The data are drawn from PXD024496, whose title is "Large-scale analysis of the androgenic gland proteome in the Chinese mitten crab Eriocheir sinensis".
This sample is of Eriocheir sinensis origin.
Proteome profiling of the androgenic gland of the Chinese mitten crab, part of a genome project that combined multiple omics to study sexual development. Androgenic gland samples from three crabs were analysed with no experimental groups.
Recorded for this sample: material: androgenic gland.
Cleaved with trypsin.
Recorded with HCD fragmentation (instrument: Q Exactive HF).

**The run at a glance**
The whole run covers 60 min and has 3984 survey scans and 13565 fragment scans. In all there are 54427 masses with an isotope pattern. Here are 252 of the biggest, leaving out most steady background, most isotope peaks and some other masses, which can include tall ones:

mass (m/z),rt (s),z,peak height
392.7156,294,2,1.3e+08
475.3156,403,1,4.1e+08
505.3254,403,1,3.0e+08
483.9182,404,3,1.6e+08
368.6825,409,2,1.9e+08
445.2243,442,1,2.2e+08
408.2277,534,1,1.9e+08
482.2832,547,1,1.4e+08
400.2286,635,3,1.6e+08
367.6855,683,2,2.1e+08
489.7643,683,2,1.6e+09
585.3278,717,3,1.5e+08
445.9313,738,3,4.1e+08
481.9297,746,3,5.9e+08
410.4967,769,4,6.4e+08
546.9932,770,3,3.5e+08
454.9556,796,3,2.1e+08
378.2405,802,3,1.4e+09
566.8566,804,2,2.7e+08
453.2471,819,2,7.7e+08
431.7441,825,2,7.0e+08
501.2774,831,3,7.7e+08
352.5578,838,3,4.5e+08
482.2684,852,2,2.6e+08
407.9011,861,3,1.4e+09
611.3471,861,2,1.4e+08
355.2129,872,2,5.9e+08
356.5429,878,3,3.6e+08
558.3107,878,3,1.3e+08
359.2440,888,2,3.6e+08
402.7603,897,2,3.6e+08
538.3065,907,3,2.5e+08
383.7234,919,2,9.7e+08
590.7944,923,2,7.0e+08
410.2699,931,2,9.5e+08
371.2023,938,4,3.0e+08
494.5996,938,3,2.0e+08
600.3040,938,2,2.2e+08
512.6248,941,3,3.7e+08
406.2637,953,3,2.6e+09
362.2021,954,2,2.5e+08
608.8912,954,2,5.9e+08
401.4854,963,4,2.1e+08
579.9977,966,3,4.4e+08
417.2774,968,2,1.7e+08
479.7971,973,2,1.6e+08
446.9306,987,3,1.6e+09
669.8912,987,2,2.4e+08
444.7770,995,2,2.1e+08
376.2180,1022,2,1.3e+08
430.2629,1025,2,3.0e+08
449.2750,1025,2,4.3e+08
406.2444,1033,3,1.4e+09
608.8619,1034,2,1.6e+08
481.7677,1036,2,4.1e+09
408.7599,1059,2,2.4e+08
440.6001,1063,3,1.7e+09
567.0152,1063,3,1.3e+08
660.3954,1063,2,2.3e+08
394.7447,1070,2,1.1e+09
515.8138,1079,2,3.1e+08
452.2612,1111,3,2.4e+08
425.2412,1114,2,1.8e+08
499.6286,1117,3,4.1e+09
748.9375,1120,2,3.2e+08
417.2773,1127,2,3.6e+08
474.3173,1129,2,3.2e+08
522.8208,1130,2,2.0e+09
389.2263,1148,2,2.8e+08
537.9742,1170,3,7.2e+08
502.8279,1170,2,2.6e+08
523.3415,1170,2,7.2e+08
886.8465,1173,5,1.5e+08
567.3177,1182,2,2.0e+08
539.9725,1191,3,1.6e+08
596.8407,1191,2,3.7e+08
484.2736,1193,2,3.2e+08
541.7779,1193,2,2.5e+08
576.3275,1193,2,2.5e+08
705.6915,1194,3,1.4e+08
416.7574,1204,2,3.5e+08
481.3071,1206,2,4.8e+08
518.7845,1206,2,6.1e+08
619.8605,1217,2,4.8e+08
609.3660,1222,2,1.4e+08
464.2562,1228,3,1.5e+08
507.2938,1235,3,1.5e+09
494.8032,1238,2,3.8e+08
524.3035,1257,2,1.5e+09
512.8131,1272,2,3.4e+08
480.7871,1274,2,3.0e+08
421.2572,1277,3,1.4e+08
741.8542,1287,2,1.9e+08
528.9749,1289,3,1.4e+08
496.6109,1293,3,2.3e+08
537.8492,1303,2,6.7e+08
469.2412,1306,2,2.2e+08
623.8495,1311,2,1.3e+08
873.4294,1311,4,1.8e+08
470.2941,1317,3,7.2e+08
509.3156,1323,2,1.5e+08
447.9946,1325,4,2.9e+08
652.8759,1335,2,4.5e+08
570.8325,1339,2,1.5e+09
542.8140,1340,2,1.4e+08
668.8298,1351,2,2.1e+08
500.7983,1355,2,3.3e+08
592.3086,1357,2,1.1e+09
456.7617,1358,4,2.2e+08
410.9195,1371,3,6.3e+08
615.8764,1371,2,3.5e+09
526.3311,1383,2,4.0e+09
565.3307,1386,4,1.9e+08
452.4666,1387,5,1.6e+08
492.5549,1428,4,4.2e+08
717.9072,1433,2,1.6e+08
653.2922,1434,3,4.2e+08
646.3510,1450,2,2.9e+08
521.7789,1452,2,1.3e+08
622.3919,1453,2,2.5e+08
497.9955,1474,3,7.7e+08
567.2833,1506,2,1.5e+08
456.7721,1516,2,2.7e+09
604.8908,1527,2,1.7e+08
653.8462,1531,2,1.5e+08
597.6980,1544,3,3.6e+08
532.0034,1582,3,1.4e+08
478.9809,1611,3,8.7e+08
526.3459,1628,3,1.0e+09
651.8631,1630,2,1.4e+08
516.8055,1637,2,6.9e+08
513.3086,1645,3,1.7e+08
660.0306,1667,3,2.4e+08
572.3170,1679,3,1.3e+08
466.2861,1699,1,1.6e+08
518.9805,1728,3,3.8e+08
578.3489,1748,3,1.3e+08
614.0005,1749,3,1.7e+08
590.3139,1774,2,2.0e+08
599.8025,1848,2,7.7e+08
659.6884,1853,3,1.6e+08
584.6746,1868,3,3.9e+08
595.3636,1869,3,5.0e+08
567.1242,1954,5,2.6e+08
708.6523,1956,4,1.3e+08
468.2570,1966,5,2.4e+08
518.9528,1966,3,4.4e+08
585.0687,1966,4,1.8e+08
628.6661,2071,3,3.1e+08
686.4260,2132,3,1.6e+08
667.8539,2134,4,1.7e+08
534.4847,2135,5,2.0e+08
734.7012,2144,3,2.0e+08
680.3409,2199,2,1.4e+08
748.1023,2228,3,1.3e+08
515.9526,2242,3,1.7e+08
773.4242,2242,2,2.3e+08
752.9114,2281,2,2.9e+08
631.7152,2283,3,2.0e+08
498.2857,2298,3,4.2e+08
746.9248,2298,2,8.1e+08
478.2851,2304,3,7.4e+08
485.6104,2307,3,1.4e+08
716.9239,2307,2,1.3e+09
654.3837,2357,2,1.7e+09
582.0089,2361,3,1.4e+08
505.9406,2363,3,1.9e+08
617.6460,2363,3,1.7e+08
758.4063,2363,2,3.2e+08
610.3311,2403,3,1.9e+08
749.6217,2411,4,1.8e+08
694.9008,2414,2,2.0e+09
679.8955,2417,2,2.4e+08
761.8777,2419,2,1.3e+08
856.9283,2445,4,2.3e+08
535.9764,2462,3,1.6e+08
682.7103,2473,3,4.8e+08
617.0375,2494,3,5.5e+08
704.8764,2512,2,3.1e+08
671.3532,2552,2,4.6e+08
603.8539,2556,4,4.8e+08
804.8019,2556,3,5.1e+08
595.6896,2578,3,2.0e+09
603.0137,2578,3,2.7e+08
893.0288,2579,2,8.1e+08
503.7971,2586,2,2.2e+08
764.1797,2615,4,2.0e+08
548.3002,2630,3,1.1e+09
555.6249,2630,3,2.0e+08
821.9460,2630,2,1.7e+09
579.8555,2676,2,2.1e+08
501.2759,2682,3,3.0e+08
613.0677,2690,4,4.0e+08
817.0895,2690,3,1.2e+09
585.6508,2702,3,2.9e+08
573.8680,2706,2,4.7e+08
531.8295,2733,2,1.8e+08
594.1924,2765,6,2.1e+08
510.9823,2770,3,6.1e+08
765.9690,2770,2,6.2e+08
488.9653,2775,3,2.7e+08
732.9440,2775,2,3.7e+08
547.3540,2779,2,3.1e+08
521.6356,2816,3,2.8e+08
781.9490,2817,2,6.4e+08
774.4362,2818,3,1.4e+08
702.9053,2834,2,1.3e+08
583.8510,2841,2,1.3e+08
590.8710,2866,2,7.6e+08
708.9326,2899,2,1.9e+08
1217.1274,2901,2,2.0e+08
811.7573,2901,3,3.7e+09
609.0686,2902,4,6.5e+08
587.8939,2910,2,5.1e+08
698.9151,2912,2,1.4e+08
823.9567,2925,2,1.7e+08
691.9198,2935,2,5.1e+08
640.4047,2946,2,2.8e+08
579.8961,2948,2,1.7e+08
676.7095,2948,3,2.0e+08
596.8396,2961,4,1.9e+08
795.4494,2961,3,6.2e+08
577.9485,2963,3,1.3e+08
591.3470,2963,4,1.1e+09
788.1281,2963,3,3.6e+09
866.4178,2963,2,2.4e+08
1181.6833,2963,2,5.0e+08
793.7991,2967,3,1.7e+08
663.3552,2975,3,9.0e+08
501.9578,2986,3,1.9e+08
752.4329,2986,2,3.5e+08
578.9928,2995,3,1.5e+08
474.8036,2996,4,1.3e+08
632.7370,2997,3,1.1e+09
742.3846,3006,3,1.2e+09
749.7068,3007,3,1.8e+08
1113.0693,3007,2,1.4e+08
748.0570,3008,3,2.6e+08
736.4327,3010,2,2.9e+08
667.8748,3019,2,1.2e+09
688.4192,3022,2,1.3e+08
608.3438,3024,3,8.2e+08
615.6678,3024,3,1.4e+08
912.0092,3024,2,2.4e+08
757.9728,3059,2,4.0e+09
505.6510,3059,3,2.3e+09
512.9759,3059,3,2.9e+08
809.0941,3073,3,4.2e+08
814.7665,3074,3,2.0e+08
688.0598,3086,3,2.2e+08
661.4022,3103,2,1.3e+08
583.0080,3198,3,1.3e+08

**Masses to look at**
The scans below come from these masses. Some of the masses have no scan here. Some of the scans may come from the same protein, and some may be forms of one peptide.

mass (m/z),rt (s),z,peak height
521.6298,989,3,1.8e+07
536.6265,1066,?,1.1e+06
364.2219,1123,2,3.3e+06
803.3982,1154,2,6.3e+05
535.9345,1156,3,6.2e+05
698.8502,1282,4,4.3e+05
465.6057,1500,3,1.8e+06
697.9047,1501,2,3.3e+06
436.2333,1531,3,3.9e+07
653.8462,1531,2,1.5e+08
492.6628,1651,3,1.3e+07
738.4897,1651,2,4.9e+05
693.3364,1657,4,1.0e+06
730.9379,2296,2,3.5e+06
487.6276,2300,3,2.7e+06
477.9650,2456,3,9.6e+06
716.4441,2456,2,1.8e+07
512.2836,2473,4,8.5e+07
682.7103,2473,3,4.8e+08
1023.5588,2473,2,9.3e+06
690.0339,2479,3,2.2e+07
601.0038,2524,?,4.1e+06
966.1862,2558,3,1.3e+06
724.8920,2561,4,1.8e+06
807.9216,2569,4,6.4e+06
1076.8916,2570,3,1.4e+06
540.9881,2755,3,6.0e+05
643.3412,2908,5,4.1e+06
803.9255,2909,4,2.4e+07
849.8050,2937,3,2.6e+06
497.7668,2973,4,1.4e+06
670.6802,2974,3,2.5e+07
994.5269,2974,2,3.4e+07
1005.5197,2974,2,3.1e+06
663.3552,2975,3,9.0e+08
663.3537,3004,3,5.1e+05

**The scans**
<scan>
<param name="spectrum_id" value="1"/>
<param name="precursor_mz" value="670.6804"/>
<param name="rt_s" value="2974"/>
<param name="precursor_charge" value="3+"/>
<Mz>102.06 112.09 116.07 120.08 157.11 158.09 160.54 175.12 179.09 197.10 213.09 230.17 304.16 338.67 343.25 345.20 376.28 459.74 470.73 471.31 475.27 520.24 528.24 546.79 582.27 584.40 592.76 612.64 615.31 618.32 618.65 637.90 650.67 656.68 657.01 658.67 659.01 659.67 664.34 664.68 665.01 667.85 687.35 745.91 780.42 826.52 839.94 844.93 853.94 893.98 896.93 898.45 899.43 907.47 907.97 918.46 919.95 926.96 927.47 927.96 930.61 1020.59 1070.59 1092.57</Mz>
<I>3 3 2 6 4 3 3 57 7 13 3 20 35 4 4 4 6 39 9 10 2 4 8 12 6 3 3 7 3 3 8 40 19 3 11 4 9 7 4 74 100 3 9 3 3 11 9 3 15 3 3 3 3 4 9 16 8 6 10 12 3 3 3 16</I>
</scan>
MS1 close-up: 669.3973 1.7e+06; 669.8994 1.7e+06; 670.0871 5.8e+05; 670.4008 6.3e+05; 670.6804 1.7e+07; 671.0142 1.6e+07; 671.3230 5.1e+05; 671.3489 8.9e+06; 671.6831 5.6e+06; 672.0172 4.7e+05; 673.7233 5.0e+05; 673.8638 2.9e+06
Candidate: [+229.1629]-IQLLEEDLERSEER + a sodium ion in place of a proton (+21.982 Da) (site open) [very likely]
Protein: Tropomyosin (A4URH3, Eriocheir sinensis)
Annotation: 175.12: y1 | 304.16: y2 | 520.24: y4 | 338.67: y5 2+ | 918.46: y7 | 459.74: y7 2+ | 592.76: y9 2+ | 343.25: b1 | 471.31: b2 | 584.40: b3 | 826.52: b5 | 1092.57: b7 | 745.91: b10 2+ | 853.94: b12 2+ | 157.11: y1-H2O | 158.09: y1-NH3 | 780.42: b11-H2O 2+ | 844.93: b12-H2O 2+ | 664.68: p-H2O 3+ | 665.01: p-NH3 3+ | 102.06: imm(E) | 112.09: imm(R-NH3) | 230.17: intact tag

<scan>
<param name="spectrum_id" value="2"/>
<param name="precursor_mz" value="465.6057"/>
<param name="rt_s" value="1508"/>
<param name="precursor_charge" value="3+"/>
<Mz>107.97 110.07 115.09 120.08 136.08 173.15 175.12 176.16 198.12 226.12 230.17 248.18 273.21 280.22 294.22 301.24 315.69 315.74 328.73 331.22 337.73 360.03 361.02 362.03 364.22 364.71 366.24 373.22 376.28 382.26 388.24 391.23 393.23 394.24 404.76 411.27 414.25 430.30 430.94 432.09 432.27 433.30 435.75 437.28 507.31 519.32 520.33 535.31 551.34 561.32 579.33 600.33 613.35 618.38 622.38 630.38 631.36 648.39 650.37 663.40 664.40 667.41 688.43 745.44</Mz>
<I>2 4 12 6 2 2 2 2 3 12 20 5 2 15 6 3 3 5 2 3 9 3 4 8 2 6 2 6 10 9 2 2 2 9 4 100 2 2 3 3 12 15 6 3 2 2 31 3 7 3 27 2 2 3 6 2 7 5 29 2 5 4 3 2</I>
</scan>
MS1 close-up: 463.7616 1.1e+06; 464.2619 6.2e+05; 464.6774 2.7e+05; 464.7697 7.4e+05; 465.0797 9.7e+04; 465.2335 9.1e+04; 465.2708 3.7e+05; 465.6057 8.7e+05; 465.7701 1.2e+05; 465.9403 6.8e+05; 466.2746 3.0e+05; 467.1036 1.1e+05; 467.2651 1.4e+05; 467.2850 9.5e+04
Candidate: [+229.1629]-TTFAPQSGK[+229.1629] [near certain]
Protein: Voltage-dependent anion-selective channel (D9IG67, Eriocheir sinensis)
Annotation: 376.28: y1 | 433.30: y2 | 520.33: y3 | 648.39: y4 | 745.44: y5 | 373.22: y5 2+ | 331.22: b1 | 432.27: b2 | 579.33: b3 | 650.37: b4 | 630.38: y4-H2O | 631.36: y4-NH3 | 315.69: y4-H2O 2+ | 364.22: y5-H2O 2+ | 364.71: y5-NH3 2+ | 414.25: b2-H2O | 561.32: b3-H2O | 551.34: a3 | 622.38: a4 | 120.08: imm(F) | 230.17: intact tag

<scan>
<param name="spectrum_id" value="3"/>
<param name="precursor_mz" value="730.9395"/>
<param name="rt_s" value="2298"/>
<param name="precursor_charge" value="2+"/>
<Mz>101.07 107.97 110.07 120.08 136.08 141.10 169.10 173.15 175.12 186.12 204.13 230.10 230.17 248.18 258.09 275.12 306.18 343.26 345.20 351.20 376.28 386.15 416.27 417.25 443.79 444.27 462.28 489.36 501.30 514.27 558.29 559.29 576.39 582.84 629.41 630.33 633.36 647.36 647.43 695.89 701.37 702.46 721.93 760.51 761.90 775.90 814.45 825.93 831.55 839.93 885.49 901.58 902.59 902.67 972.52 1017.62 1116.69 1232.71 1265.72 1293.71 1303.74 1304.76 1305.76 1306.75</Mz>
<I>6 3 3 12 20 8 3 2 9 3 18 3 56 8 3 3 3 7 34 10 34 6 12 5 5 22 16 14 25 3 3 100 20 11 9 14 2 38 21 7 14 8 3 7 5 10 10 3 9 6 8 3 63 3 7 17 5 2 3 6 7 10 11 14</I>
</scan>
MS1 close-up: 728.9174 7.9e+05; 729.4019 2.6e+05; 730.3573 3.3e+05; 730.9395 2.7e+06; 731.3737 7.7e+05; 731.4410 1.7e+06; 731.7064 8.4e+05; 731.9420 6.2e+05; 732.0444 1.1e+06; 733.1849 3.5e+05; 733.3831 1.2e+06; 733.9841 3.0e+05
Candidate: [+229.1629]-DVN[+0.9840]AAIASIK[+229.1629] [near certain]
Protein: a variant or close relative of Tubulin alpha chain (TUBA, A0A1L1WPD3, Eriocheir sinensis)
Annotation: 376.28: y1 | 489.36: y2 | 576.39: y3 | 647.43: y4 | 760.51: y5 | 831.55: y6 | 902.59: y7 | 1017.62: y8 | 1116.69: y9 | 345.20: b1 | 444.27: b2 | 559.29: b3 | 630.33: b4 | 701.37: b5 | 814.45: b6 | 885.49: b7 | 972.52: b8 | 416.27: a2 | 230.17: intact tag

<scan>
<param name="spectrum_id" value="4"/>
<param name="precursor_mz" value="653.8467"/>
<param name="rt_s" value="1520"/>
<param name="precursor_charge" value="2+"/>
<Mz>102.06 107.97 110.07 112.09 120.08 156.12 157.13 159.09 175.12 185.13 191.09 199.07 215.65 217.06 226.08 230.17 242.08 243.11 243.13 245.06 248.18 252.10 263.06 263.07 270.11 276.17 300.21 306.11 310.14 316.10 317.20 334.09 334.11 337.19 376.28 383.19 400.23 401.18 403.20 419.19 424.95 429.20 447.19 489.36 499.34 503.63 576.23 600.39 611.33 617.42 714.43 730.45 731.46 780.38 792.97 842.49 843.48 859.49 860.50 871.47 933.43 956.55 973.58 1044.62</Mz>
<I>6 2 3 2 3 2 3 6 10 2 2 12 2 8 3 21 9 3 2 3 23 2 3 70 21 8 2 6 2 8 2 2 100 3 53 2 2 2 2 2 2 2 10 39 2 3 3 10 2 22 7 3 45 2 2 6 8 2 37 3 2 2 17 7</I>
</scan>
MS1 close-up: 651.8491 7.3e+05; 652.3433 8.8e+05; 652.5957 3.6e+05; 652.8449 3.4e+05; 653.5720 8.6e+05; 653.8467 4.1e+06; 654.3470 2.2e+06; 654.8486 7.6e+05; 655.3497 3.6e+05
Candidate: M[+15.9949]DALENQLK[+229.1629] [near certain]
Protein: Tropomyosin (A4URH3, Eriocheir sinensis)
Annotation: 376.28: y1 | 489.36: y2 | 617.42: y3 | 731.46: y4 | 860.50: y5 | 973.58: y6 | 1044.62: y7 | 263.07: b2 | 334.11: b3 | 447.19: b4 | 576.23: b5 | 600.39: y3-NH3 | 714.43: y4-NH3 | 842.49: y5-H2O | 843.48: y5-NH3 | 956.55: y6-NH3 | 199.07: b2-CH4SO | 245.06: b2-H2O | 270.11: b3-CH4SO | 316.10: b3-H2O | 383.19: b4-CH4SO | 306.11: a3 | 419.19: a4 | 157.13: internal AL-CO | 185.13: internal AL | 243.11: internal NQ | 243.13: internal LE | 429.20: internal DALE | 102.06: imm(E) | 230.17: intact tag

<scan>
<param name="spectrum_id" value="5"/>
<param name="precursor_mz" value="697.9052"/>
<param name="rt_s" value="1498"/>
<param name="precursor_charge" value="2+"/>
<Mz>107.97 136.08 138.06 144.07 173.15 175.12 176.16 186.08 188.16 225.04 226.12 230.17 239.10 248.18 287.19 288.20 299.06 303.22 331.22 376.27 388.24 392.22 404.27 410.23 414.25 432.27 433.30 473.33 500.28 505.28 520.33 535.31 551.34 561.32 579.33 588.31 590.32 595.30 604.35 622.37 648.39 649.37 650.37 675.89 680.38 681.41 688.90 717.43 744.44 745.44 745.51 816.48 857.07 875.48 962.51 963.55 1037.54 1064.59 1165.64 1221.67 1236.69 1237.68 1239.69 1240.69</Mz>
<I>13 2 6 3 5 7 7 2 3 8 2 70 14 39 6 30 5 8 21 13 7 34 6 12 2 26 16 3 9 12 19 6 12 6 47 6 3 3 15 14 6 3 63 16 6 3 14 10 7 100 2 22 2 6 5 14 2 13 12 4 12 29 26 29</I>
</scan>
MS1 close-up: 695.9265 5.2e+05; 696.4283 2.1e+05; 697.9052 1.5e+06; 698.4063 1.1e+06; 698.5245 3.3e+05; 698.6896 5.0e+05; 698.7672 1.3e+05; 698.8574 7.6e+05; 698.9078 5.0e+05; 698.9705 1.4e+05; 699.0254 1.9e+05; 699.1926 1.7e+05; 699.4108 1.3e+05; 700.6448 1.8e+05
Same neutral mass as scan 2, at another charge and at about the same time. The peaks in common include scan 2's b2, b3, b4, y1, y2, y3, y4 and y5.
Candidate: [+229.1629]-TTFAPQSGK[+229.1629] [near certain]
Protein: Voltage-dependent anion-selective channel (D9IG67, Eriocheir sinensis)
Annotation: 376.27: y1 | 433.30: y2 | 520.33: y3 | 648.39: y4 | 745.44: y5 | 816.48: y6 | 963.55: y7 | 1064.59: y8 | 331.22: b1 | 432.27: b2 | 579.33: b3 | 650.37: b4 | 875.48: b6 | 962.51: b7 | 414.25: b2-H2O | 561.32: b3-H2O | 303.22: a1 | 404.27: a2 | 551.34: a3 | 622.37: a4 | 688.90: p-H2O 2+ | 226.12: internal PQ | 230.17: intact tag

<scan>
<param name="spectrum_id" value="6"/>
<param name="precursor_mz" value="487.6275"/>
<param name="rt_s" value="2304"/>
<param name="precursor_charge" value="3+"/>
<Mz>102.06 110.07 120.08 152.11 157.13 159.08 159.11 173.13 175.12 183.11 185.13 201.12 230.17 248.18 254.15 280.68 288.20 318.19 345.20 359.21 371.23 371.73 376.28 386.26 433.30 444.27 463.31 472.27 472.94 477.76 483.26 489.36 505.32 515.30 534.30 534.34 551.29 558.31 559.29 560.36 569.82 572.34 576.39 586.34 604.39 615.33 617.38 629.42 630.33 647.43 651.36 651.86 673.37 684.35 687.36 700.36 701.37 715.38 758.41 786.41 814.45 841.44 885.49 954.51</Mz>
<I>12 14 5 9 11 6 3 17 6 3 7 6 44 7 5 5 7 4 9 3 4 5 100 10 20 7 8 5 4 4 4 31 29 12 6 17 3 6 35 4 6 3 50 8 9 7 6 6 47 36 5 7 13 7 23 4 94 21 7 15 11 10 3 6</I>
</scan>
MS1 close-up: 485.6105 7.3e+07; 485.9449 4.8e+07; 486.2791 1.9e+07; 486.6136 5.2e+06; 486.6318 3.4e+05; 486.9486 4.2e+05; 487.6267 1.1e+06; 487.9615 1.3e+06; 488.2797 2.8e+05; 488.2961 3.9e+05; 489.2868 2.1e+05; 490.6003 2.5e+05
Same neutral mass as scan 3, at another charge and at about the same time. Recurring here: that scan's b4, b5, b6, b7, y1, y2, y3 and y4.
Candidate: [+229.1629]-DVN[+0.9840]AAIASIK[+229.1629] [near certain]
Protein: a variant or close relative of Tubulin alpha chain (TUBA, A0A1L1WPD3, Eriocheir sinensis)
Annotation: 376.28: y1 | 489.36: y2 | 576.39: y3 | 647.43: y4 | 345.20: b1 | 444.27: b2 | 559.29: b3 | 630.33: b4 | 701.37: b5 | 814.45: b6 | 885.49: b7 | 629.42: y4-H2O | 954.51: b8-H2O | 673.37: a5 | 157.13: internal AI-CO | 159.08: internal AS | 173.13: internal SI-CO | 183.11: internal SI-H2O | 185.13: internal AI | 201.12: internal SI | 230.17: intact tag

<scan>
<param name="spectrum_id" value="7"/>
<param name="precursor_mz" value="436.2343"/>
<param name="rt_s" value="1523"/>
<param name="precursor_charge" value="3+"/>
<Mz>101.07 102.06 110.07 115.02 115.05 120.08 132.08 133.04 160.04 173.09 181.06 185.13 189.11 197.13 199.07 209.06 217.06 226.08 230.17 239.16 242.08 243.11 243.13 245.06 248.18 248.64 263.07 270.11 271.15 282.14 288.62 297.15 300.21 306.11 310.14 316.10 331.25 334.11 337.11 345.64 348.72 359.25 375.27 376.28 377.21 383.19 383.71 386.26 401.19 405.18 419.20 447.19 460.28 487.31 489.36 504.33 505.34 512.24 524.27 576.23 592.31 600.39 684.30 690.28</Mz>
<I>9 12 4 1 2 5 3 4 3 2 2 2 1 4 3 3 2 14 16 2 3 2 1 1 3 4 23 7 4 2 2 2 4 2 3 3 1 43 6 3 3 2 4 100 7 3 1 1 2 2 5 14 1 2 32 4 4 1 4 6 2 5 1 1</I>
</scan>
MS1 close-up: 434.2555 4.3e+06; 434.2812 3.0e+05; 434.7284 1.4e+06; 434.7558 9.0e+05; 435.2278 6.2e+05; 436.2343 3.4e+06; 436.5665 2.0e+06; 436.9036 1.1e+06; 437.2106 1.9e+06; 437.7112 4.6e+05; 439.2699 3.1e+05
The same neutral mass as scan 4, in a different charge state and at about the same time. Recurring here: scan 4's b2, b3, b4, b5, y1 and y2.
Candidate: M[+15.9949]DALENQLK[+229.1629] [near certain]
Protein: Tropomyosin (A4URH3, Eriocheir sinensis)
Annotation: 376.28: y1 | 489.36: y2 | 263.07: b2 | 334.11: b3 | 447.19: b4 | 576.23: b5 | 690.28: b6 | 359.25: y1-NH3 | 600.39: y3-NH3 | 199.07: b2-CH4SO | 245.06: b2-H2O | 270.11: b3-CH4SO | 316.10: b3-H2O | 383.19: b4-CH4SO | 512.24: b5-CH4SO | 306.11: a3 | 419.20: a4 | 185.13: internal AL | 243.11: internal NQ | 243.13: internal LE | 101.07: imm(Q) | 102.06: imm(E) | 230.17: intact tag

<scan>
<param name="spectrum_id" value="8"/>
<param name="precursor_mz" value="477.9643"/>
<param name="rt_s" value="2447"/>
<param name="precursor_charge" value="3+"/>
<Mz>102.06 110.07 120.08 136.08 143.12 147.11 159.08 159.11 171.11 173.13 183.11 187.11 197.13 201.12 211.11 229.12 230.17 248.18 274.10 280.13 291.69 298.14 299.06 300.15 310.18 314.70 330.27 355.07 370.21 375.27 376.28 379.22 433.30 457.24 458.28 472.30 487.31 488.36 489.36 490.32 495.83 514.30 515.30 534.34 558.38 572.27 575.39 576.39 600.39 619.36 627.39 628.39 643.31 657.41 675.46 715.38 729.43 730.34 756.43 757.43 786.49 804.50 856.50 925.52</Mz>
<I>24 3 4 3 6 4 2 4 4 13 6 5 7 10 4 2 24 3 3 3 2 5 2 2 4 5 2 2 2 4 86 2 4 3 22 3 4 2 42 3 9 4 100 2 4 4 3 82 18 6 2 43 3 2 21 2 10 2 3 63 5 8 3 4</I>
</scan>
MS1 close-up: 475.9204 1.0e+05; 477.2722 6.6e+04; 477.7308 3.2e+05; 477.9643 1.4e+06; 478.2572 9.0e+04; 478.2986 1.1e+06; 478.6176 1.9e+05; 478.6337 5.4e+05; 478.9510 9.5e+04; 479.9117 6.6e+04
Candidate: [+229.1629]-VLDALDSIK[+229.1629] [very likely]
Protein: Carbonic anhydrase 2 (CA2, P00921, Bos taurus), a common contaminant
Annotation: 376.28: y1 | 489.36: y2 | 576.39: y3 | 804.50: y5 | 628.39: b4 | 856.50: b6 | 558.38: y3-H2O | 786.49: y5-H2O | 925.52: b7-H2O | 600.39: a4 | 300.15: internal LDA | 230.17: intact tag

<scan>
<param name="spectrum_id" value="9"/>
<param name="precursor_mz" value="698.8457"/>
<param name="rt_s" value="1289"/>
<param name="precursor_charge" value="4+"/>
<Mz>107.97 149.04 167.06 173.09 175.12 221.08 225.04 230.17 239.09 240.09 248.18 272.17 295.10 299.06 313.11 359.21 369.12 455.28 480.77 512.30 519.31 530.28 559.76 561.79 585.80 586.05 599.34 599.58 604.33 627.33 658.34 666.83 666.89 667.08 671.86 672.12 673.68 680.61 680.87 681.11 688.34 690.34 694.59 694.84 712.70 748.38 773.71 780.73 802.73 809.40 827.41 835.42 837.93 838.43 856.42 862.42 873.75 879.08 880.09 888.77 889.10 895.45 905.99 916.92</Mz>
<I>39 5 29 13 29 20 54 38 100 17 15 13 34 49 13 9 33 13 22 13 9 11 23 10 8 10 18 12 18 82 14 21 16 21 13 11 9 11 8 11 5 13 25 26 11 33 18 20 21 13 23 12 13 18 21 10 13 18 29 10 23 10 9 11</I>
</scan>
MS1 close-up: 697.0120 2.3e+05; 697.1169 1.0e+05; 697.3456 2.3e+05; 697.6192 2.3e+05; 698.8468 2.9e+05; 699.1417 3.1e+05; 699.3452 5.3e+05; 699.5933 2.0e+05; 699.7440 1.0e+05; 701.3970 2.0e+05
Candidate: [+229.1629]-DNAMDRADTLEQQN[+0.9840]K[+229.1629]EANNR [toss-up] or [+229.1629]-DNAMDRADTLEQQ[+0.9840]NK[+229.1629]EANNR [long shot]
The site of the modification is ambiguous.
Protein: Tropomyosin (A4URH3, Eriocheir sinensis), if the peptide is right
Annotation for the first candidate: 175.12: y1 | 480.77: y6 2+ | 837.93: y12 2+ | 895.45: y13 2+ | 530.28: b3 | 559.76: b8 2+ | 666.83: b10 2+ | 916.92: b14 2+ | 773.71: b16 3+ | 835.42: b18 3+ | 694.59: p-NH3 4+ | 230.17: intact tag | 694.84: p-NH3 4+ iso1 | 838.43: y12 2+ iso1

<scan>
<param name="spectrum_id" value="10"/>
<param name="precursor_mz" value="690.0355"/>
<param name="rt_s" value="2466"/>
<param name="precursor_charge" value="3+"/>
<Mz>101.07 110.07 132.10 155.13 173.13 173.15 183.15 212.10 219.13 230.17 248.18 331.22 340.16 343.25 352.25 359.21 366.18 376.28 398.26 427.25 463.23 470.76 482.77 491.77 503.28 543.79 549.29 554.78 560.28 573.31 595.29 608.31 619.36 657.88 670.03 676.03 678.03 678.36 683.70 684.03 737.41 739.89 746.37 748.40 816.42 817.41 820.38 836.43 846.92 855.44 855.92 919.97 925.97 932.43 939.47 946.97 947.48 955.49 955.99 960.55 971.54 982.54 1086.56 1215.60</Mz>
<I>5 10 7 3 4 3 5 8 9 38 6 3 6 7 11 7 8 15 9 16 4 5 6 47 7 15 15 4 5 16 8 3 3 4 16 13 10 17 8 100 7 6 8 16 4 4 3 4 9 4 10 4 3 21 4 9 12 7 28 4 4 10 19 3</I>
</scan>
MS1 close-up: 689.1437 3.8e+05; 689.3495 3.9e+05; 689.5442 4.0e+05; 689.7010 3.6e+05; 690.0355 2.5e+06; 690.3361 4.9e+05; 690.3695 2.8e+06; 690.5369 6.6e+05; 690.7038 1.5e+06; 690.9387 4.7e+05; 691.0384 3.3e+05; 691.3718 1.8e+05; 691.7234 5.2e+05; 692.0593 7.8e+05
Candidate: [+229.1629]-EVDRLEDELVNEK[+229.1629] with a sodium ion in place of a proton (+21.982 Da) (unlocalised) [very likely]
Protein: Tropomyosin (A4URH3, Eriocheir sinensis)
Annotation: 376.28: y1 | 427.25: y5 2+ | 982.54: y6 | 491.77: y6 2+ | 549.29: y7 2+ | 748.40: y10 2+ | 855.44: y12 2+ | 359.21: b1 | 573.31: b3 | 971.54: b6 | 1086.56: b7 | 543.79: b7 2+ | 1215.60: b8 | 608.31: b8 2+ | 846.92: b12 2+ | 482.77: y6-H2O 2+ | 739.89: y10-NH3 2+ | 331.22: a1 | 684.03: p-H2O 3+ | 230.17: intact tag

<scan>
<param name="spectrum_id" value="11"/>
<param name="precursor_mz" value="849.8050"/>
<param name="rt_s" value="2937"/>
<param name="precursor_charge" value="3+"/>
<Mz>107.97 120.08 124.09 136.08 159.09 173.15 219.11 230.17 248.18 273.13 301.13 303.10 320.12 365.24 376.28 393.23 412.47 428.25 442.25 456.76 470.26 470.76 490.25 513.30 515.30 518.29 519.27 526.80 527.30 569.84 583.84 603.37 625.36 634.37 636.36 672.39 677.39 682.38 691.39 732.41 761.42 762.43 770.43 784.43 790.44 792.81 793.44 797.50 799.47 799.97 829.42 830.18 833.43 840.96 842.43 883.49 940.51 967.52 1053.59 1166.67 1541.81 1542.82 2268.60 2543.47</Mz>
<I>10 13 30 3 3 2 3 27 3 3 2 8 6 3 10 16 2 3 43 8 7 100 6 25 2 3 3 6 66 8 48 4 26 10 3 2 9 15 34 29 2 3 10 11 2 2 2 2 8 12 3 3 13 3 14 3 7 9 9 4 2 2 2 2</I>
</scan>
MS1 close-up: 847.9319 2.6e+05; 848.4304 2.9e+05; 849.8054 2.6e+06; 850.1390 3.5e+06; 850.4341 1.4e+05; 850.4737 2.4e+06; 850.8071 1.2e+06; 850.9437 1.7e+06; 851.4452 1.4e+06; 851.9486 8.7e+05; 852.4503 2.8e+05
Candidate: unidentified

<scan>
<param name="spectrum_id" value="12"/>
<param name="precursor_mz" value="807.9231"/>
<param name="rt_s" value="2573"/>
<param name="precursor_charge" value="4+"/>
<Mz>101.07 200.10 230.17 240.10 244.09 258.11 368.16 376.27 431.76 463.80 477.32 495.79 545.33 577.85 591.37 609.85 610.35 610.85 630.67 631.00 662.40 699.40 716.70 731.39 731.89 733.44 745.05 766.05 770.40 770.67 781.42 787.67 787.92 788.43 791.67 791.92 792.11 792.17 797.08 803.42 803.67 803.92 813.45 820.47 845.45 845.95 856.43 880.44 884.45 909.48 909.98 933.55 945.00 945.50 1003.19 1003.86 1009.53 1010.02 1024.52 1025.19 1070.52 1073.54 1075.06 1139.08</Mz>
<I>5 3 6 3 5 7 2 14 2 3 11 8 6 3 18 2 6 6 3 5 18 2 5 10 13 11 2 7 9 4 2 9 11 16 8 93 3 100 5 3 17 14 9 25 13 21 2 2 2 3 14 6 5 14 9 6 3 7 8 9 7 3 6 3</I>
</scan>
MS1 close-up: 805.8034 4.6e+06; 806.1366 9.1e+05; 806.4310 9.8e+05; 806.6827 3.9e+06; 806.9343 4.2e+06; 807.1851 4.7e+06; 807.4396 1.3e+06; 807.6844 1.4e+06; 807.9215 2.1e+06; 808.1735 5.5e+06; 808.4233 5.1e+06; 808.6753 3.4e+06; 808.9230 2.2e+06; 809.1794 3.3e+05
Candidate: [+229.1629]-K[+229.1629]M[+15.9949]QQVENELDQAQEQLSAANTK[+229.1629] with a sodium ion in place of a proton (+21.982 Da); the site is not settled [very likely]
Protein: Tropomyosin (A4URH3, Eriocheir sinensis)
Annotation: 376.27: y1 | 477.32: y2 | 591.37: y3 | 662.40: y4 | 733.44: y5 | 820.47: y6 | 933.55: y7 | 770.40: y12 2+ | 884.45: y14 2+ | 1070.52: y17 2+ | 431.76: b3 2+ | 495.79: b4 2+ | 545.33: b5 2+ | 609.85: b6 2+ | 731.39: b8 2+ | 845.45: b10 2+ | 909.48: b11 2+ | 945.00: b12 2+ | 791.92: p-CH4SO 4+ | 803.42: p-H2O 4+ | 803.67: p-NH3 4+ | 101.07: imm(Q) | 230.17: intact tag | 731.89: b8 2+ iso1 | 792.17: p-CH4SO 4+ iso1 | 803.92: p-NH3 4+ iso1 | 845.95: b10 2+ iso1

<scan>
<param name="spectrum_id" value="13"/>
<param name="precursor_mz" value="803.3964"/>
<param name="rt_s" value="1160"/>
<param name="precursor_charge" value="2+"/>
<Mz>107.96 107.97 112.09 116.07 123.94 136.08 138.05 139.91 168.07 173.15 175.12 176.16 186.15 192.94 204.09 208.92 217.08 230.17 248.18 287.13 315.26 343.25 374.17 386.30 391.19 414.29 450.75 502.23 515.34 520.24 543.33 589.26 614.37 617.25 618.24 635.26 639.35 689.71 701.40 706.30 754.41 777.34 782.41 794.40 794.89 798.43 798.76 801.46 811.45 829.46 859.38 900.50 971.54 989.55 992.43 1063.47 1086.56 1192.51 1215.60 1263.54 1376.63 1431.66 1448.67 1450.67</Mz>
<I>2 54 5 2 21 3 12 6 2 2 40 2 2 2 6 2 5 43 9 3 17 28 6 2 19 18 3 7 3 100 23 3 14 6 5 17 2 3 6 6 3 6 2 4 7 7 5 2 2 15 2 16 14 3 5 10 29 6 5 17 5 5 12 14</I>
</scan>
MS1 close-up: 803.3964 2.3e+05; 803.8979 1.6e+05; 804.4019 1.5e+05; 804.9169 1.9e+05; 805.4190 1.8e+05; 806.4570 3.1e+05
Candidate: [+229.1629]-LAEASQAADESER [near certain]
Protein: Tropomyosin (A4URH3, Eriocheir sinensis)
Annotation: 175.12: y1 | 391.19: y3 | 520.24: y4 | 635.26: y5 | 706.30: y6 | 777.34: y7 | 992.43: y9 | 1063.47: y10 | 1192.51: y11 | 1263.54: y12 | 343.25: b1 | 414.29: b2 | 543.33: b3 | 614.37: b4 | 701.40: b5 | 829.46: b6 | 900.50: b7 | 971.54: b8 | 1086.56: b9 | 1215.60: b10 | 287.13: y2-NH3 | 374.17: y3-NH3 | 502.23: y4-H2O | 617.25: y5-H2O | 618.24: y5-NH3 | 811.45: b6-H2O | 315.26: a1 | 386.30: a2 | 515.34: a3 | 801.46: a6 | 794.40: p-H2O 2+ | 794.89: p-NH3 2+ | 217.08: internal ES | 112.09: imm(R-NH3) | 230.17: intact tag

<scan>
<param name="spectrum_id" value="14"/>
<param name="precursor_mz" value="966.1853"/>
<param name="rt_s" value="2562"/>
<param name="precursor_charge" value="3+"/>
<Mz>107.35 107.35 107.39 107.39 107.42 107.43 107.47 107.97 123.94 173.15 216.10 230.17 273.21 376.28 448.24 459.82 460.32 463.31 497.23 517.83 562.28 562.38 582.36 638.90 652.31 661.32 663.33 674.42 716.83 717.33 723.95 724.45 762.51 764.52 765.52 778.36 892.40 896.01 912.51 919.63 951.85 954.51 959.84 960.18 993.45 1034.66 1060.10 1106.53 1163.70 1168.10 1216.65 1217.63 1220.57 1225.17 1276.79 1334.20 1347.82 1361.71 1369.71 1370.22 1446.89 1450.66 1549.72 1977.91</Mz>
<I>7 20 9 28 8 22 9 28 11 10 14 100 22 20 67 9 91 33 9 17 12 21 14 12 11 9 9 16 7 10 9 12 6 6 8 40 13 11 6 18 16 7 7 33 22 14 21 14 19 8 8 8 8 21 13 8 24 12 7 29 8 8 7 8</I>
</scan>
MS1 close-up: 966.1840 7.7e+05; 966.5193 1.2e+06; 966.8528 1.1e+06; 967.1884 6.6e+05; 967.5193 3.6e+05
Candidate: [+229.1629]-W[+31.9898]NTDNTLNTEVALEDK[+229.1629]VSK[+229.1629] [very likely]
Protein: Voltage-dependent anion-selective channel (D9IG67, Eriocheir sinensis)
Annotation: 376.28: y1 | 463.31: y2 | 562.38: y3 | 919.63: y4 | 460.32: y4 2+ | 1034.66: y5 | 517.83: y5 2+ | 1163.70: y6 | 582.36: y6 2+ | 1276.79: y7 | 638.90: y7 2+ | 1347.82: y8 | 674.42: y8 2+ | 1446.89: y9 | 723.95: y9 2+ | 896.01: y12 2+ | 1060.10: y15 2+ | 1225.17: y18 2+ | 448.24: b1 | 562.28: b2 | 663.33: b3 | 778.36: b4 | 892.40: b5 | 993.45: b6 | 1106.53: b7 | 1220.57: b8 | 1450.66: b10 | 1549.72: b11 | 1977.91: b15 | 1168.10: b16 2+ | 1217.63: b17 2+ | 1216.65: y18-NH3 2+ | 960.18: p-H2O 3+ | 216.10: internal NT | 230.17: intact tag | 724.45: y9 2+ iso1

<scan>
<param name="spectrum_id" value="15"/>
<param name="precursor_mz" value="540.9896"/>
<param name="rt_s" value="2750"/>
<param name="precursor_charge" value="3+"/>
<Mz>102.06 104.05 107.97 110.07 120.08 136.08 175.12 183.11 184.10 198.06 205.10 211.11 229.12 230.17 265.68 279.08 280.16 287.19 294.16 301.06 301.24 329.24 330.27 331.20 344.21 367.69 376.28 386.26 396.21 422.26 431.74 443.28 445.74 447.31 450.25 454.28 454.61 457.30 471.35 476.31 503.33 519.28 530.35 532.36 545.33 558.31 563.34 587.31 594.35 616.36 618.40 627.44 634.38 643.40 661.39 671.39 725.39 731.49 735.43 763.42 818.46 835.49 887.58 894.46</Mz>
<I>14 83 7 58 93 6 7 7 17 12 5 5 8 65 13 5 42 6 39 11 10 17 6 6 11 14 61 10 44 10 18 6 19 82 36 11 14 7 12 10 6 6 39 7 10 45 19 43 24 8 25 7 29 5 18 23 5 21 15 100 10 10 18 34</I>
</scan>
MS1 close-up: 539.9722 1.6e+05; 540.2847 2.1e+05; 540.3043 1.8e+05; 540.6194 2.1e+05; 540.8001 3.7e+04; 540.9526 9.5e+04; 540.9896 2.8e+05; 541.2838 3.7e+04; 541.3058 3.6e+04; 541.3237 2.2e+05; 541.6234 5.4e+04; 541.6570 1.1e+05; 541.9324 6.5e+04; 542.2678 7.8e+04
Candidate: [+229.1629]-GYHFGVLK[+229.1629]LE [near certain]
Protein: Voltage-dependent anion-selective channel (D9IG67, Eriocheir sinensis)
Annotation: 618.40: y3 | 731.49: y4 | 887.58: y6 | 287.19: b1 | 450.25: b2 | 587.31: b3 | 294.16: b3 2+ | 367.69: b4 2+ | 396.21: b5 2+ | 445.74: b6 2+ | 422.26: a2 | 627.44: internal GVLK[+229.1629] | 102.06: imm(E) | 110.07: imm(H) | 120.08: imm(F) | 136.08: imm(Y) | 230.17: intact tag

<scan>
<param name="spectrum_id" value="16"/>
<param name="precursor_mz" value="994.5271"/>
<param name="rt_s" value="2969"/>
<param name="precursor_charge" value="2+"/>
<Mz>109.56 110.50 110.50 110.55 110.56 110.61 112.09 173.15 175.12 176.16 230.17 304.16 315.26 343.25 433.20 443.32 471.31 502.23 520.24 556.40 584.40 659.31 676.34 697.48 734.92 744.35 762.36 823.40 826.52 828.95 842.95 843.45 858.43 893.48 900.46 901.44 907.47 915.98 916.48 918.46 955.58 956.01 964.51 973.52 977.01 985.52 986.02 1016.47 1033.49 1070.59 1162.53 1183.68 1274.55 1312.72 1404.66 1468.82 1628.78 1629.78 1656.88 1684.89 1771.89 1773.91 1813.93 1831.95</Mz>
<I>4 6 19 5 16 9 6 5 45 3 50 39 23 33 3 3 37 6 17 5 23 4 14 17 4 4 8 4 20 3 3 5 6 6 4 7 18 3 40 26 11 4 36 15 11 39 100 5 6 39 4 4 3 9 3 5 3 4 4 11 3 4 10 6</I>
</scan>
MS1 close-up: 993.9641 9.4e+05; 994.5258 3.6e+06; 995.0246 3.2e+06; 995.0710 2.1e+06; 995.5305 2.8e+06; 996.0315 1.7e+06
Against scan 1, this peptide measures about 21.98 Da lighter. Shared peaks include that scan's b1, b2, b3, b5, y1, y2, y4 and y7. Moved by the same mass, divided by the ion's charge: scan 1's b7 to 1070.59, b10 2+ to 734.92, b12 2+ to 842.95.
Candidate: [+229.1629]-IQLLEEDLERSEER [near certain]
Protein: Tropomyosin (A4URH3, Eriocheir sinensis)
Annotation: 175.12: y1 | 304.16: y2 | 433.20: y3 | 520.24: y4 | 676.34: y5 | 918.46: y7 | 1033.49: y8 | 1162.53: y9 | 1404.66: y11 | 823.40: y13 2+ | 343.25: b1 | 471.31: b2 | 584.40: b3 | 697.48: b4 | 826.52: b5 | 1070.59: b7 | 1183.68: b8 | 1312.72: b9 | 1468.82: b10 | 734.92: b10 2+ | 1684.89: b12 | 842.95: b12 2+ | 1813.93: b13 | 907.47: b13 2+ | 502.23: y4-H2O | 659.31: y5-NH3 | 900.46: y7-H2O | 901.44: y7-NH3 | 1016.47: y8-NH3 | 1274.55: y10-NH3 | 1628.78: y13-NH3 | 315.26: a1 | 443.32: a2 | 556.40: a3 | 985.52: p-H2O 2+ | 986.02: p-NH3 2+ | 112.09: imm(R-NH3) | 230.17: intact tag | 843.45: b12 2+ iso1 | 1629.78: y13-NH3 iso1

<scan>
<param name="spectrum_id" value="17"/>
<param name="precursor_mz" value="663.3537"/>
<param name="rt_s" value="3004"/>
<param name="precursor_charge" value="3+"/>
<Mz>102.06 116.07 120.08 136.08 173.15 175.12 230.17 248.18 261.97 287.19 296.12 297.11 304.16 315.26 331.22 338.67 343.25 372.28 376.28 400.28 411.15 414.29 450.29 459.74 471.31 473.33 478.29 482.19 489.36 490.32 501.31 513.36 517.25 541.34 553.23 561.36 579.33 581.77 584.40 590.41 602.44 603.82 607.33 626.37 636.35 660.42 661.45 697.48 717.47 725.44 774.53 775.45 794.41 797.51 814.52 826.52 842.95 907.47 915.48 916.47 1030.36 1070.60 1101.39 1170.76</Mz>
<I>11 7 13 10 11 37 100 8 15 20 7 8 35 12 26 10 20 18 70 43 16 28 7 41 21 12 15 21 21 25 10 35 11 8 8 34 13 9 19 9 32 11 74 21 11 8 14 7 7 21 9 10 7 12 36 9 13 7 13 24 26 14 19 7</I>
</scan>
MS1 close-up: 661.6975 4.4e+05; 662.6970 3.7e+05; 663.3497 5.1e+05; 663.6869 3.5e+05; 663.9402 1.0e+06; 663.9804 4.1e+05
Same neutral mass as scan 16, in a different charge state. Recurring here: that scan's b3, b4, b5, b7, b12 2+, b13 2+, y1 and y2.
Candidate: [+229.1629]-IQLLEEDLERSEER [near certain]
Protein: Tropomyosin (A4URH3, Eriocheir sinensis)
Annotation: 175.12: y1 | 304.16: y2 | 338.67: y5 2+ | 459.74: y7 2+ | 517.25: y8 2+ | 581.77: y9 2+ | 343.25: b1 | 471.31: b2 | 584.40: b3 | 697.48: b4 | 826.52: b5 | 1070.60: b7 | 842.95: b12 2+ | 907.47: b13 2+ | 315.26: a1 | 102.06: imm(E) | 230.17: intact tag

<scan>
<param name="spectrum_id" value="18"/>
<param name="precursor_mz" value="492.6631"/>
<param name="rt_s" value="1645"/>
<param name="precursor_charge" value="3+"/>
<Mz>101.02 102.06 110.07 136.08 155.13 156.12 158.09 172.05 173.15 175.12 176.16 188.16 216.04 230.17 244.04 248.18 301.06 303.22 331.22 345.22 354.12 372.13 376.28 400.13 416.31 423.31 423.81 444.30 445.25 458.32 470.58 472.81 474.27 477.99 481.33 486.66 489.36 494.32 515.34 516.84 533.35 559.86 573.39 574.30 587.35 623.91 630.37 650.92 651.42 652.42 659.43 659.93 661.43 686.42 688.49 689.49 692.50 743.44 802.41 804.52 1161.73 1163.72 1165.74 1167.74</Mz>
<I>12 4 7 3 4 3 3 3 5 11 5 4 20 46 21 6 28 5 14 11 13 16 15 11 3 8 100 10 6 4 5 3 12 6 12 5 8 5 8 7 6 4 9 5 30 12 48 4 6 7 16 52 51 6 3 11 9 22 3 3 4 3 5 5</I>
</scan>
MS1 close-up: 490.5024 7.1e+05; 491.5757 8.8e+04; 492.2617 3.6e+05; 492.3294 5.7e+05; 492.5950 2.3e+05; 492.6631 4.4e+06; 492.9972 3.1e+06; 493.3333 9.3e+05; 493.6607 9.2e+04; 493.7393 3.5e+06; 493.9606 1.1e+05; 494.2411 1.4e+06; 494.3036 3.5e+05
Candidate: [+229.1629]-TLAN[+0.9840]K[+229.1629]LK[+229.1629] [near certain]
Protein: Tropomyosin (A4URH3, Eriocheir sinensis)
Annotation: 376.28: y1 | 489.36: y2 | 423.81: y3 2+ | 481.33: y4 2+ | 516.84: y5 2+ | 573.39: y6 2+ | 331.22: b1 | 444.30: b2 | 515.34: b3 | 630.37: b4 | 494.32: b5 2+ | 472.81: y4-NH3 2+ | 303.22: a1 | 416.31: a2 | 486.66: p-H2O 3+ | 230.17: intact tag

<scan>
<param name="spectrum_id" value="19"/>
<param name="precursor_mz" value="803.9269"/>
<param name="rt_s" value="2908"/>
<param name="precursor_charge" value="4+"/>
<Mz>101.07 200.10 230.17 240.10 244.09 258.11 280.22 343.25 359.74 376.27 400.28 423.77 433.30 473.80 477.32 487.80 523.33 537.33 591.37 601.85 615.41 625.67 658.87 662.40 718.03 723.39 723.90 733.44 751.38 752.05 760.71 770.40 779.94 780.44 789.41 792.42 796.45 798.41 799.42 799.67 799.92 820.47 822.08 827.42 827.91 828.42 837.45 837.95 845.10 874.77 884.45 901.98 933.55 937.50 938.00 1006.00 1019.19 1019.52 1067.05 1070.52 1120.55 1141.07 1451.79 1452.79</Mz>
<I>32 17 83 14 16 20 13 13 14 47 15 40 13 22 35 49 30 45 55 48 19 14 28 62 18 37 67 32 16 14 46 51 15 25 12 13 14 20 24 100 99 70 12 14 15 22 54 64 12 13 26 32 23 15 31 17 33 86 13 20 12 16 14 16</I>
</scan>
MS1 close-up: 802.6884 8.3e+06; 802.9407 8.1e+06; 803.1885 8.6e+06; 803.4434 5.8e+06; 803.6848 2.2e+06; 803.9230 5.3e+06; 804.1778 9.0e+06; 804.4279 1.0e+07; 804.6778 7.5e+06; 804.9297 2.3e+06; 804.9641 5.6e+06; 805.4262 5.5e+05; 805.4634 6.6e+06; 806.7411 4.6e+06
Against scan 12, the neutral mass is about 15.98 Da lighter. Recurring here: scan 12's y3, y4, y5, y6, y7, y12 2+, y14 2+ and y17 2+. Shifted by that mass, divided by the ion's charge: scan 12's b3 2+ to 423.77, b4 2+ to 487.80, b5 2+ to 537.33, b6 2+ to 601.85, b8 2+ to 723.39.
Candidate: [+229.1629]-K[+229.1629]MQQVENELDQAQEQLSAANTK[+229.1629] with a sodium ion in place of a proton (+21.982 Da); the site is not settled [very likely]
Protein: Tropomyosin (A4URH3, Eriocheir sinensis)
Annotation: 376.27: y1 | 477.32: y2 | 591.37: y3 | 662.40: y4 | 733.44: y5 | 820.47: y6 | 933.55: y7 | 770.40: y12 2+ | 827.91: y13 2+ | 884.45: y14 2+ | 1006.00: y16 2+ | 1070.52: y17 2+ | 359.74: b2 2+ | 423.77: b3 2+ | 487.80: b4 2+ | 537.33: b5 2+ | 601.85: b6 2+ | 658.87: b7 2+ | 723.39: b8 2+ | 779.94: b9 2+ | 837.45: b10 2+ | 799.42: p-H2O 4+ | 799.67: p-NH3 4+ | 200.10: internal QA | 244.09: internal EN | 101.07: imm(Q) | 230.17: intact tag | 780.44: b9 2+ iso1 | 799.92: p-NH3 4+ iso1 | 828.42: y13 2+ iso1 | 837.95: b10 2+ iso1

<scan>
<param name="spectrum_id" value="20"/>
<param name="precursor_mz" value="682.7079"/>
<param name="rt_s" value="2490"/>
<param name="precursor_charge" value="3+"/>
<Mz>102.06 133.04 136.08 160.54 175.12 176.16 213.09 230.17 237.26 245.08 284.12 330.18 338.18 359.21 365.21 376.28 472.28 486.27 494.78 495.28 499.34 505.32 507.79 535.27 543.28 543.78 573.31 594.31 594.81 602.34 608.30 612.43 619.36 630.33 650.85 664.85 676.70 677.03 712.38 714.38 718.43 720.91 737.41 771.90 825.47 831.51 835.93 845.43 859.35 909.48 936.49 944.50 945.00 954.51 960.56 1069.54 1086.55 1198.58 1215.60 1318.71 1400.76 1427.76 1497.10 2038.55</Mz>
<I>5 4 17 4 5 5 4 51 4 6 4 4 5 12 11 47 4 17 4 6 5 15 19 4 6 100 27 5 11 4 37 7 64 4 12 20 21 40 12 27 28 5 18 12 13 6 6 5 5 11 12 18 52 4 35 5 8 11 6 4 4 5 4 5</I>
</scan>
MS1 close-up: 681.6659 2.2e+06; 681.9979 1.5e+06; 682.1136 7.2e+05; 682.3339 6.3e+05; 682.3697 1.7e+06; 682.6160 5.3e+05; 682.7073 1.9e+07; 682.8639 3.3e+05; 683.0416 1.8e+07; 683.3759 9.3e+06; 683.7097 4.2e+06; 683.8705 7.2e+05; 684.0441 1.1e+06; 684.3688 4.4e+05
Compared with scan 10, the neutral mass is about 21.98 Da lighter. Recurring here: scan 10's b1, b3, b7 2+, b8, b8 2+ and y1. Shifted by that mass, divided by the ion's charge: that scan's b12 2+ to 835.93, y6 to 960.56, y10 2+ to 737.41.
Candidate: [+229.1629]-EVDRLEDELVNEK[+229.1629] [near certain]
Protein: Tropomyosin (A4URH3, Eriocheir sinensis)
Annotation: 376.28: y1 | 505.32: y2 | 619.36: y3 | 718.43: y4 | 831.51: y5 | 960.56: y6 | 737.41: y10 2+ | 359.21: b1 | 573.31: b3 | 365.21: b4 2+ | 486.27: b6 2+ | 543.78: b7 2+ | 1215.60: b8 | 608.30: b8 2+ | 664.85: b9 2+ | 1427.76: b10 | 714.38: b10 2+ | 835.93: b12 2+ | 602.34: y3-NH3 | 594.31: y8-NH3 2+ | 712.38: b4-NH3 | 825.47: b5-NH3 | 954.51: b6-NH3 | 1069.54: b7-NH3 | 535.27: b7-NH3 2+ | 1198.58: b8-NH3 | 676.70: p-H2O 3+ | 677.03: p-NH3 3+ | 245.08: internal ED | 102.06: imm(E) | 230.17: intact tag

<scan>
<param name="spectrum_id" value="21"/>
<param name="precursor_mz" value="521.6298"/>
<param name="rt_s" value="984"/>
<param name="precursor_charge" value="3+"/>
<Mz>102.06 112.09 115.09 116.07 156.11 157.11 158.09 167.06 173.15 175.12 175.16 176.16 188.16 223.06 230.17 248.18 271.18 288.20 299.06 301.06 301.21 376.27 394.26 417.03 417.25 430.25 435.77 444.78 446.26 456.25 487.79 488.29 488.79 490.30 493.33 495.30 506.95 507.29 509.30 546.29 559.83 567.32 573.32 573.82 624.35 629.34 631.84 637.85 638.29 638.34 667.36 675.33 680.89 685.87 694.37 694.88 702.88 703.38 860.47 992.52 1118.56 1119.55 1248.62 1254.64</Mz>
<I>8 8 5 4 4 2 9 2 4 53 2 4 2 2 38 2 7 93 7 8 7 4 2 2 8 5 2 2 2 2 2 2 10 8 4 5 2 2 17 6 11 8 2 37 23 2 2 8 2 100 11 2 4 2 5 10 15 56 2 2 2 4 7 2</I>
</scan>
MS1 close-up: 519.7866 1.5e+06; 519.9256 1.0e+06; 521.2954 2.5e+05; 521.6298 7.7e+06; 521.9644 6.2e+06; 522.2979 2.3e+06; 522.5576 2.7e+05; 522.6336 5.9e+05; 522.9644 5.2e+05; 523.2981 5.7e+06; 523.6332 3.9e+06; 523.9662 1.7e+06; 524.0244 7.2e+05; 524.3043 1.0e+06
Candidate: [+229.1629]-AEK[+229.1629]TEEEIR [near certain]
Protein: Tropomyosin (A4URH3, Eriocheir sinensis)
Annotation: 175.12: y1 | 288.20: y2 | 417.25: y3 | 546.29: y4 | 675.33: y5 | 567.32: y7 2+ | 631.84: y8 2+ | 301.21: b1 | 430.25: b2 | 394.26: b3 2+ | 444.78: b4 2+ | 509.30: b5 2+ | 573.82: b6 2+ | 638.34: b7 2+ | 157.11: y1-H2O | 158.09: y1-NH3 | 271.18: y2-NH3 | 435.77: b4-H2O 2+ | 629.34: b7-H2O 2+ | 102.06: imm(E) | 112.09: imm(R-NH3) | 230.17: intact tag

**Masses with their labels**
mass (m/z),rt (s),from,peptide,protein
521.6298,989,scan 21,[+229.1629]-AEK[+229.1629]TEEEIR,Tropomyosin (A4URH3)
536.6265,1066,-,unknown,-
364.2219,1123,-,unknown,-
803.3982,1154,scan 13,[+229.1629]-LAEASQAADESER,Tropomyosin (A4URH3)
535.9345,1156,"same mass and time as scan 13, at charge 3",[+229.1629]-LAEASQAADESER,Tropomyosin (A4URH3)
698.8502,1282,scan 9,[+229.1629]-DNAMDRADTLEQQN[+0.9840]K[+229.1629]EANNR (only a guess),"Tropomyosin (A4URH3), if the peptide is right"
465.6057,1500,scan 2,[+229.1629]-TTFAPQSGK[+229.1629],Voltage-dependent anion-selective channel (D9IG67)
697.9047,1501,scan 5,[+229.1629]-TTFAPQSGK[+229.1629],Voltage-dependent anion-selective channel (D9IG67)
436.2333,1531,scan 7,M[+15.9949]DALENQLK[+229.1629],Tropomyosin (A4URH3)
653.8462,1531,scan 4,M[+15.9949]DALENQLK[+229.1629],Tropomyosin (A4URH3)
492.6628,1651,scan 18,[+229.1629]-TLAN[+0.9840]K[+229.1629]LK[+229.1629],Tropomyosin (A4URH3)
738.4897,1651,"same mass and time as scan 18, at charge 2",[+229.1629]-TLAN[+0.9840]K[+229.1629]LK[+229.1629],Tropomyosin (A4URH3)
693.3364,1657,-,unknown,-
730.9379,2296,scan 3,[+229.1629]-DVN[+0.9840]AAIASIK[+229.1629],a variant or close relative of TUBA
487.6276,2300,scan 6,[+229.1629]-DVN[+0.9840]AAIASIK[+229.1629],a variant or close relative of TUBA
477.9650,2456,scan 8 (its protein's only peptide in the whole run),[+229.1629]-VLDALDSIK[+229.1629],"CA2 of Bos taurus, a contaminant (rests on one peptide)"
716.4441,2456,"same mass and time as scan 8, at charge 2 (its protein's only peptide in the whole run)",[+229.1629]-VLDALDSIK[+229.1629],"CA2 of Bos taurus, a contaminant (rests on one peptide)"
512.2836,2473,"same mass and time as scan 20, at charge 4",[+229.1629]-EVDRLEDELVNEK[+229.1629],Tropomyosin (A4URH3)
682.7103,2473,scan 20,[+229.1629]-EVDRLEDELVNEK[+229.1629],Tropomyosin (A4URH3)
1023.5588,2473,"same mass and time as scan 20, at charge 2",[+229.1629]-EVDRLEDELVNEK[+229.1629],Tropomyosin (A4URH3)
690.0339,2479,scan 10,"[+229.1629]-EVDRLEDELVNEK[+229.1629], carrying a sodium ion in place of a proton (+21.982 Da) at an undetermined site",Tropomyosin (A4URH3)
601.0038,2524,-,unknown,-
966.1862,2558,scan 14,[+229.1629]-W[+31.9898]NTDNTLNTEVALEDK[+229.1629]VSK[+229.1629],Voltage-dependent anion-selective channel (D9IG67)
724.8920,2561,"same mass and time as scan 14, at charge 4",[+229.1629]-W[+31.9898]NTDNTLNTEVALEDK[+229.1629]VSK[+229.1629],Voltage-dependent anion-selective channel (D9IG67)
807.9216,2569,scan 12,[+229.1629]-K[+229.1629]M[+15.9949]QQVENELDQAQEQLSAANTK[+229.1629] + a sodium ion in place of a proton (+21.982 Da) (site open),Tropomyosin (A4URH3)
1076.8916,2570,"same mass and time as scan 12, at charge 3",[+229.1629]-K[+229.1629]M[+15.9949]QQVENELDQAQEQLSAANTK[+229.1629] + a sodium ion in place of a proton (+21.982 Da) (site open),Tropomyosin (A4URH3)
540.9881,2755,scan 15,[+229.1629]-GYHFGVLK[+229.1629]LE,Voltage-dependent anion-selective channel (D9IG67)
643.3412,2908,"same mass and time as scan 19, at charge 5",[+229.1629]-K[+229.1629]MQQVENELDQAQEQLSAANTK[+229.1629] with a sodium ion in place of a proton (+21.982 Da); the site is not settled,Tropomyosin (A4URH3)
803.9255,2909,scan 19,[+229.1629]-K[+229.1629]MQQVENELDQAQEQLSAANTK[+229.1629] with a sodium ion in place of a proton (+21.982 Da) (unlocalised),Tropomyosin (A4URH3)
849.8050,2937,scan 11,unknown,-
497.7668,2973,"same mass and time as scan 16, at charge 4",[+229.1629]-IQLLEEDLERSEER,Tropomyosin (A4URH3)
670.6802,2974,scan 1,"[+229.1629]-IQLLEEDLERSEER plus a sodium ion in place of a proton (+21.982 Da), site not determined",Tropomyosin (A4URH3)
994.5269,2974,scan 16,[+229.1629]-IQLLEEDLERSEER,Tropomyosin (A4URH3)
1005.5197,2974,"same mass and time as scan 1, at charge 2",[+229.1629]-IQLLEEDLERSEER with a sodium ion in place of a proton (+21.982 Da); the site is not settled,Tropomyosin (A4URH3)
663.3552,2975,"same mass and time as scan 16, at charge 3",[+229.1629]-IQLLEEDLERSEER,Tropomyosin (A4URH3)
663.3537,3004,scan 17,[+229.1629]-IQLLEEDLERSEER,Tropomyosin (A4URH3)

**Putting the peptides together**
- Scans 1, 4, 7, 10, 12, 13, 16, 17, 18, 19, 20 and 21: 7 peptides of Tropomyosin (A4URH3, Eriocheir sinensis). These scans cover residues 36-44, 49-70, 92-105, 113-125, 141-149, 227-233 and 252-264 of its 284 residues. Scan 9 may belong here too.
- Scans 2, 5, 14 and 15: 3 peptides of Voltage-dependent anion-selective channel (D9IG67, Eriocheir sinensis). These scans cover residues 20-29, 74-92 and 100-108 of its 282 residues.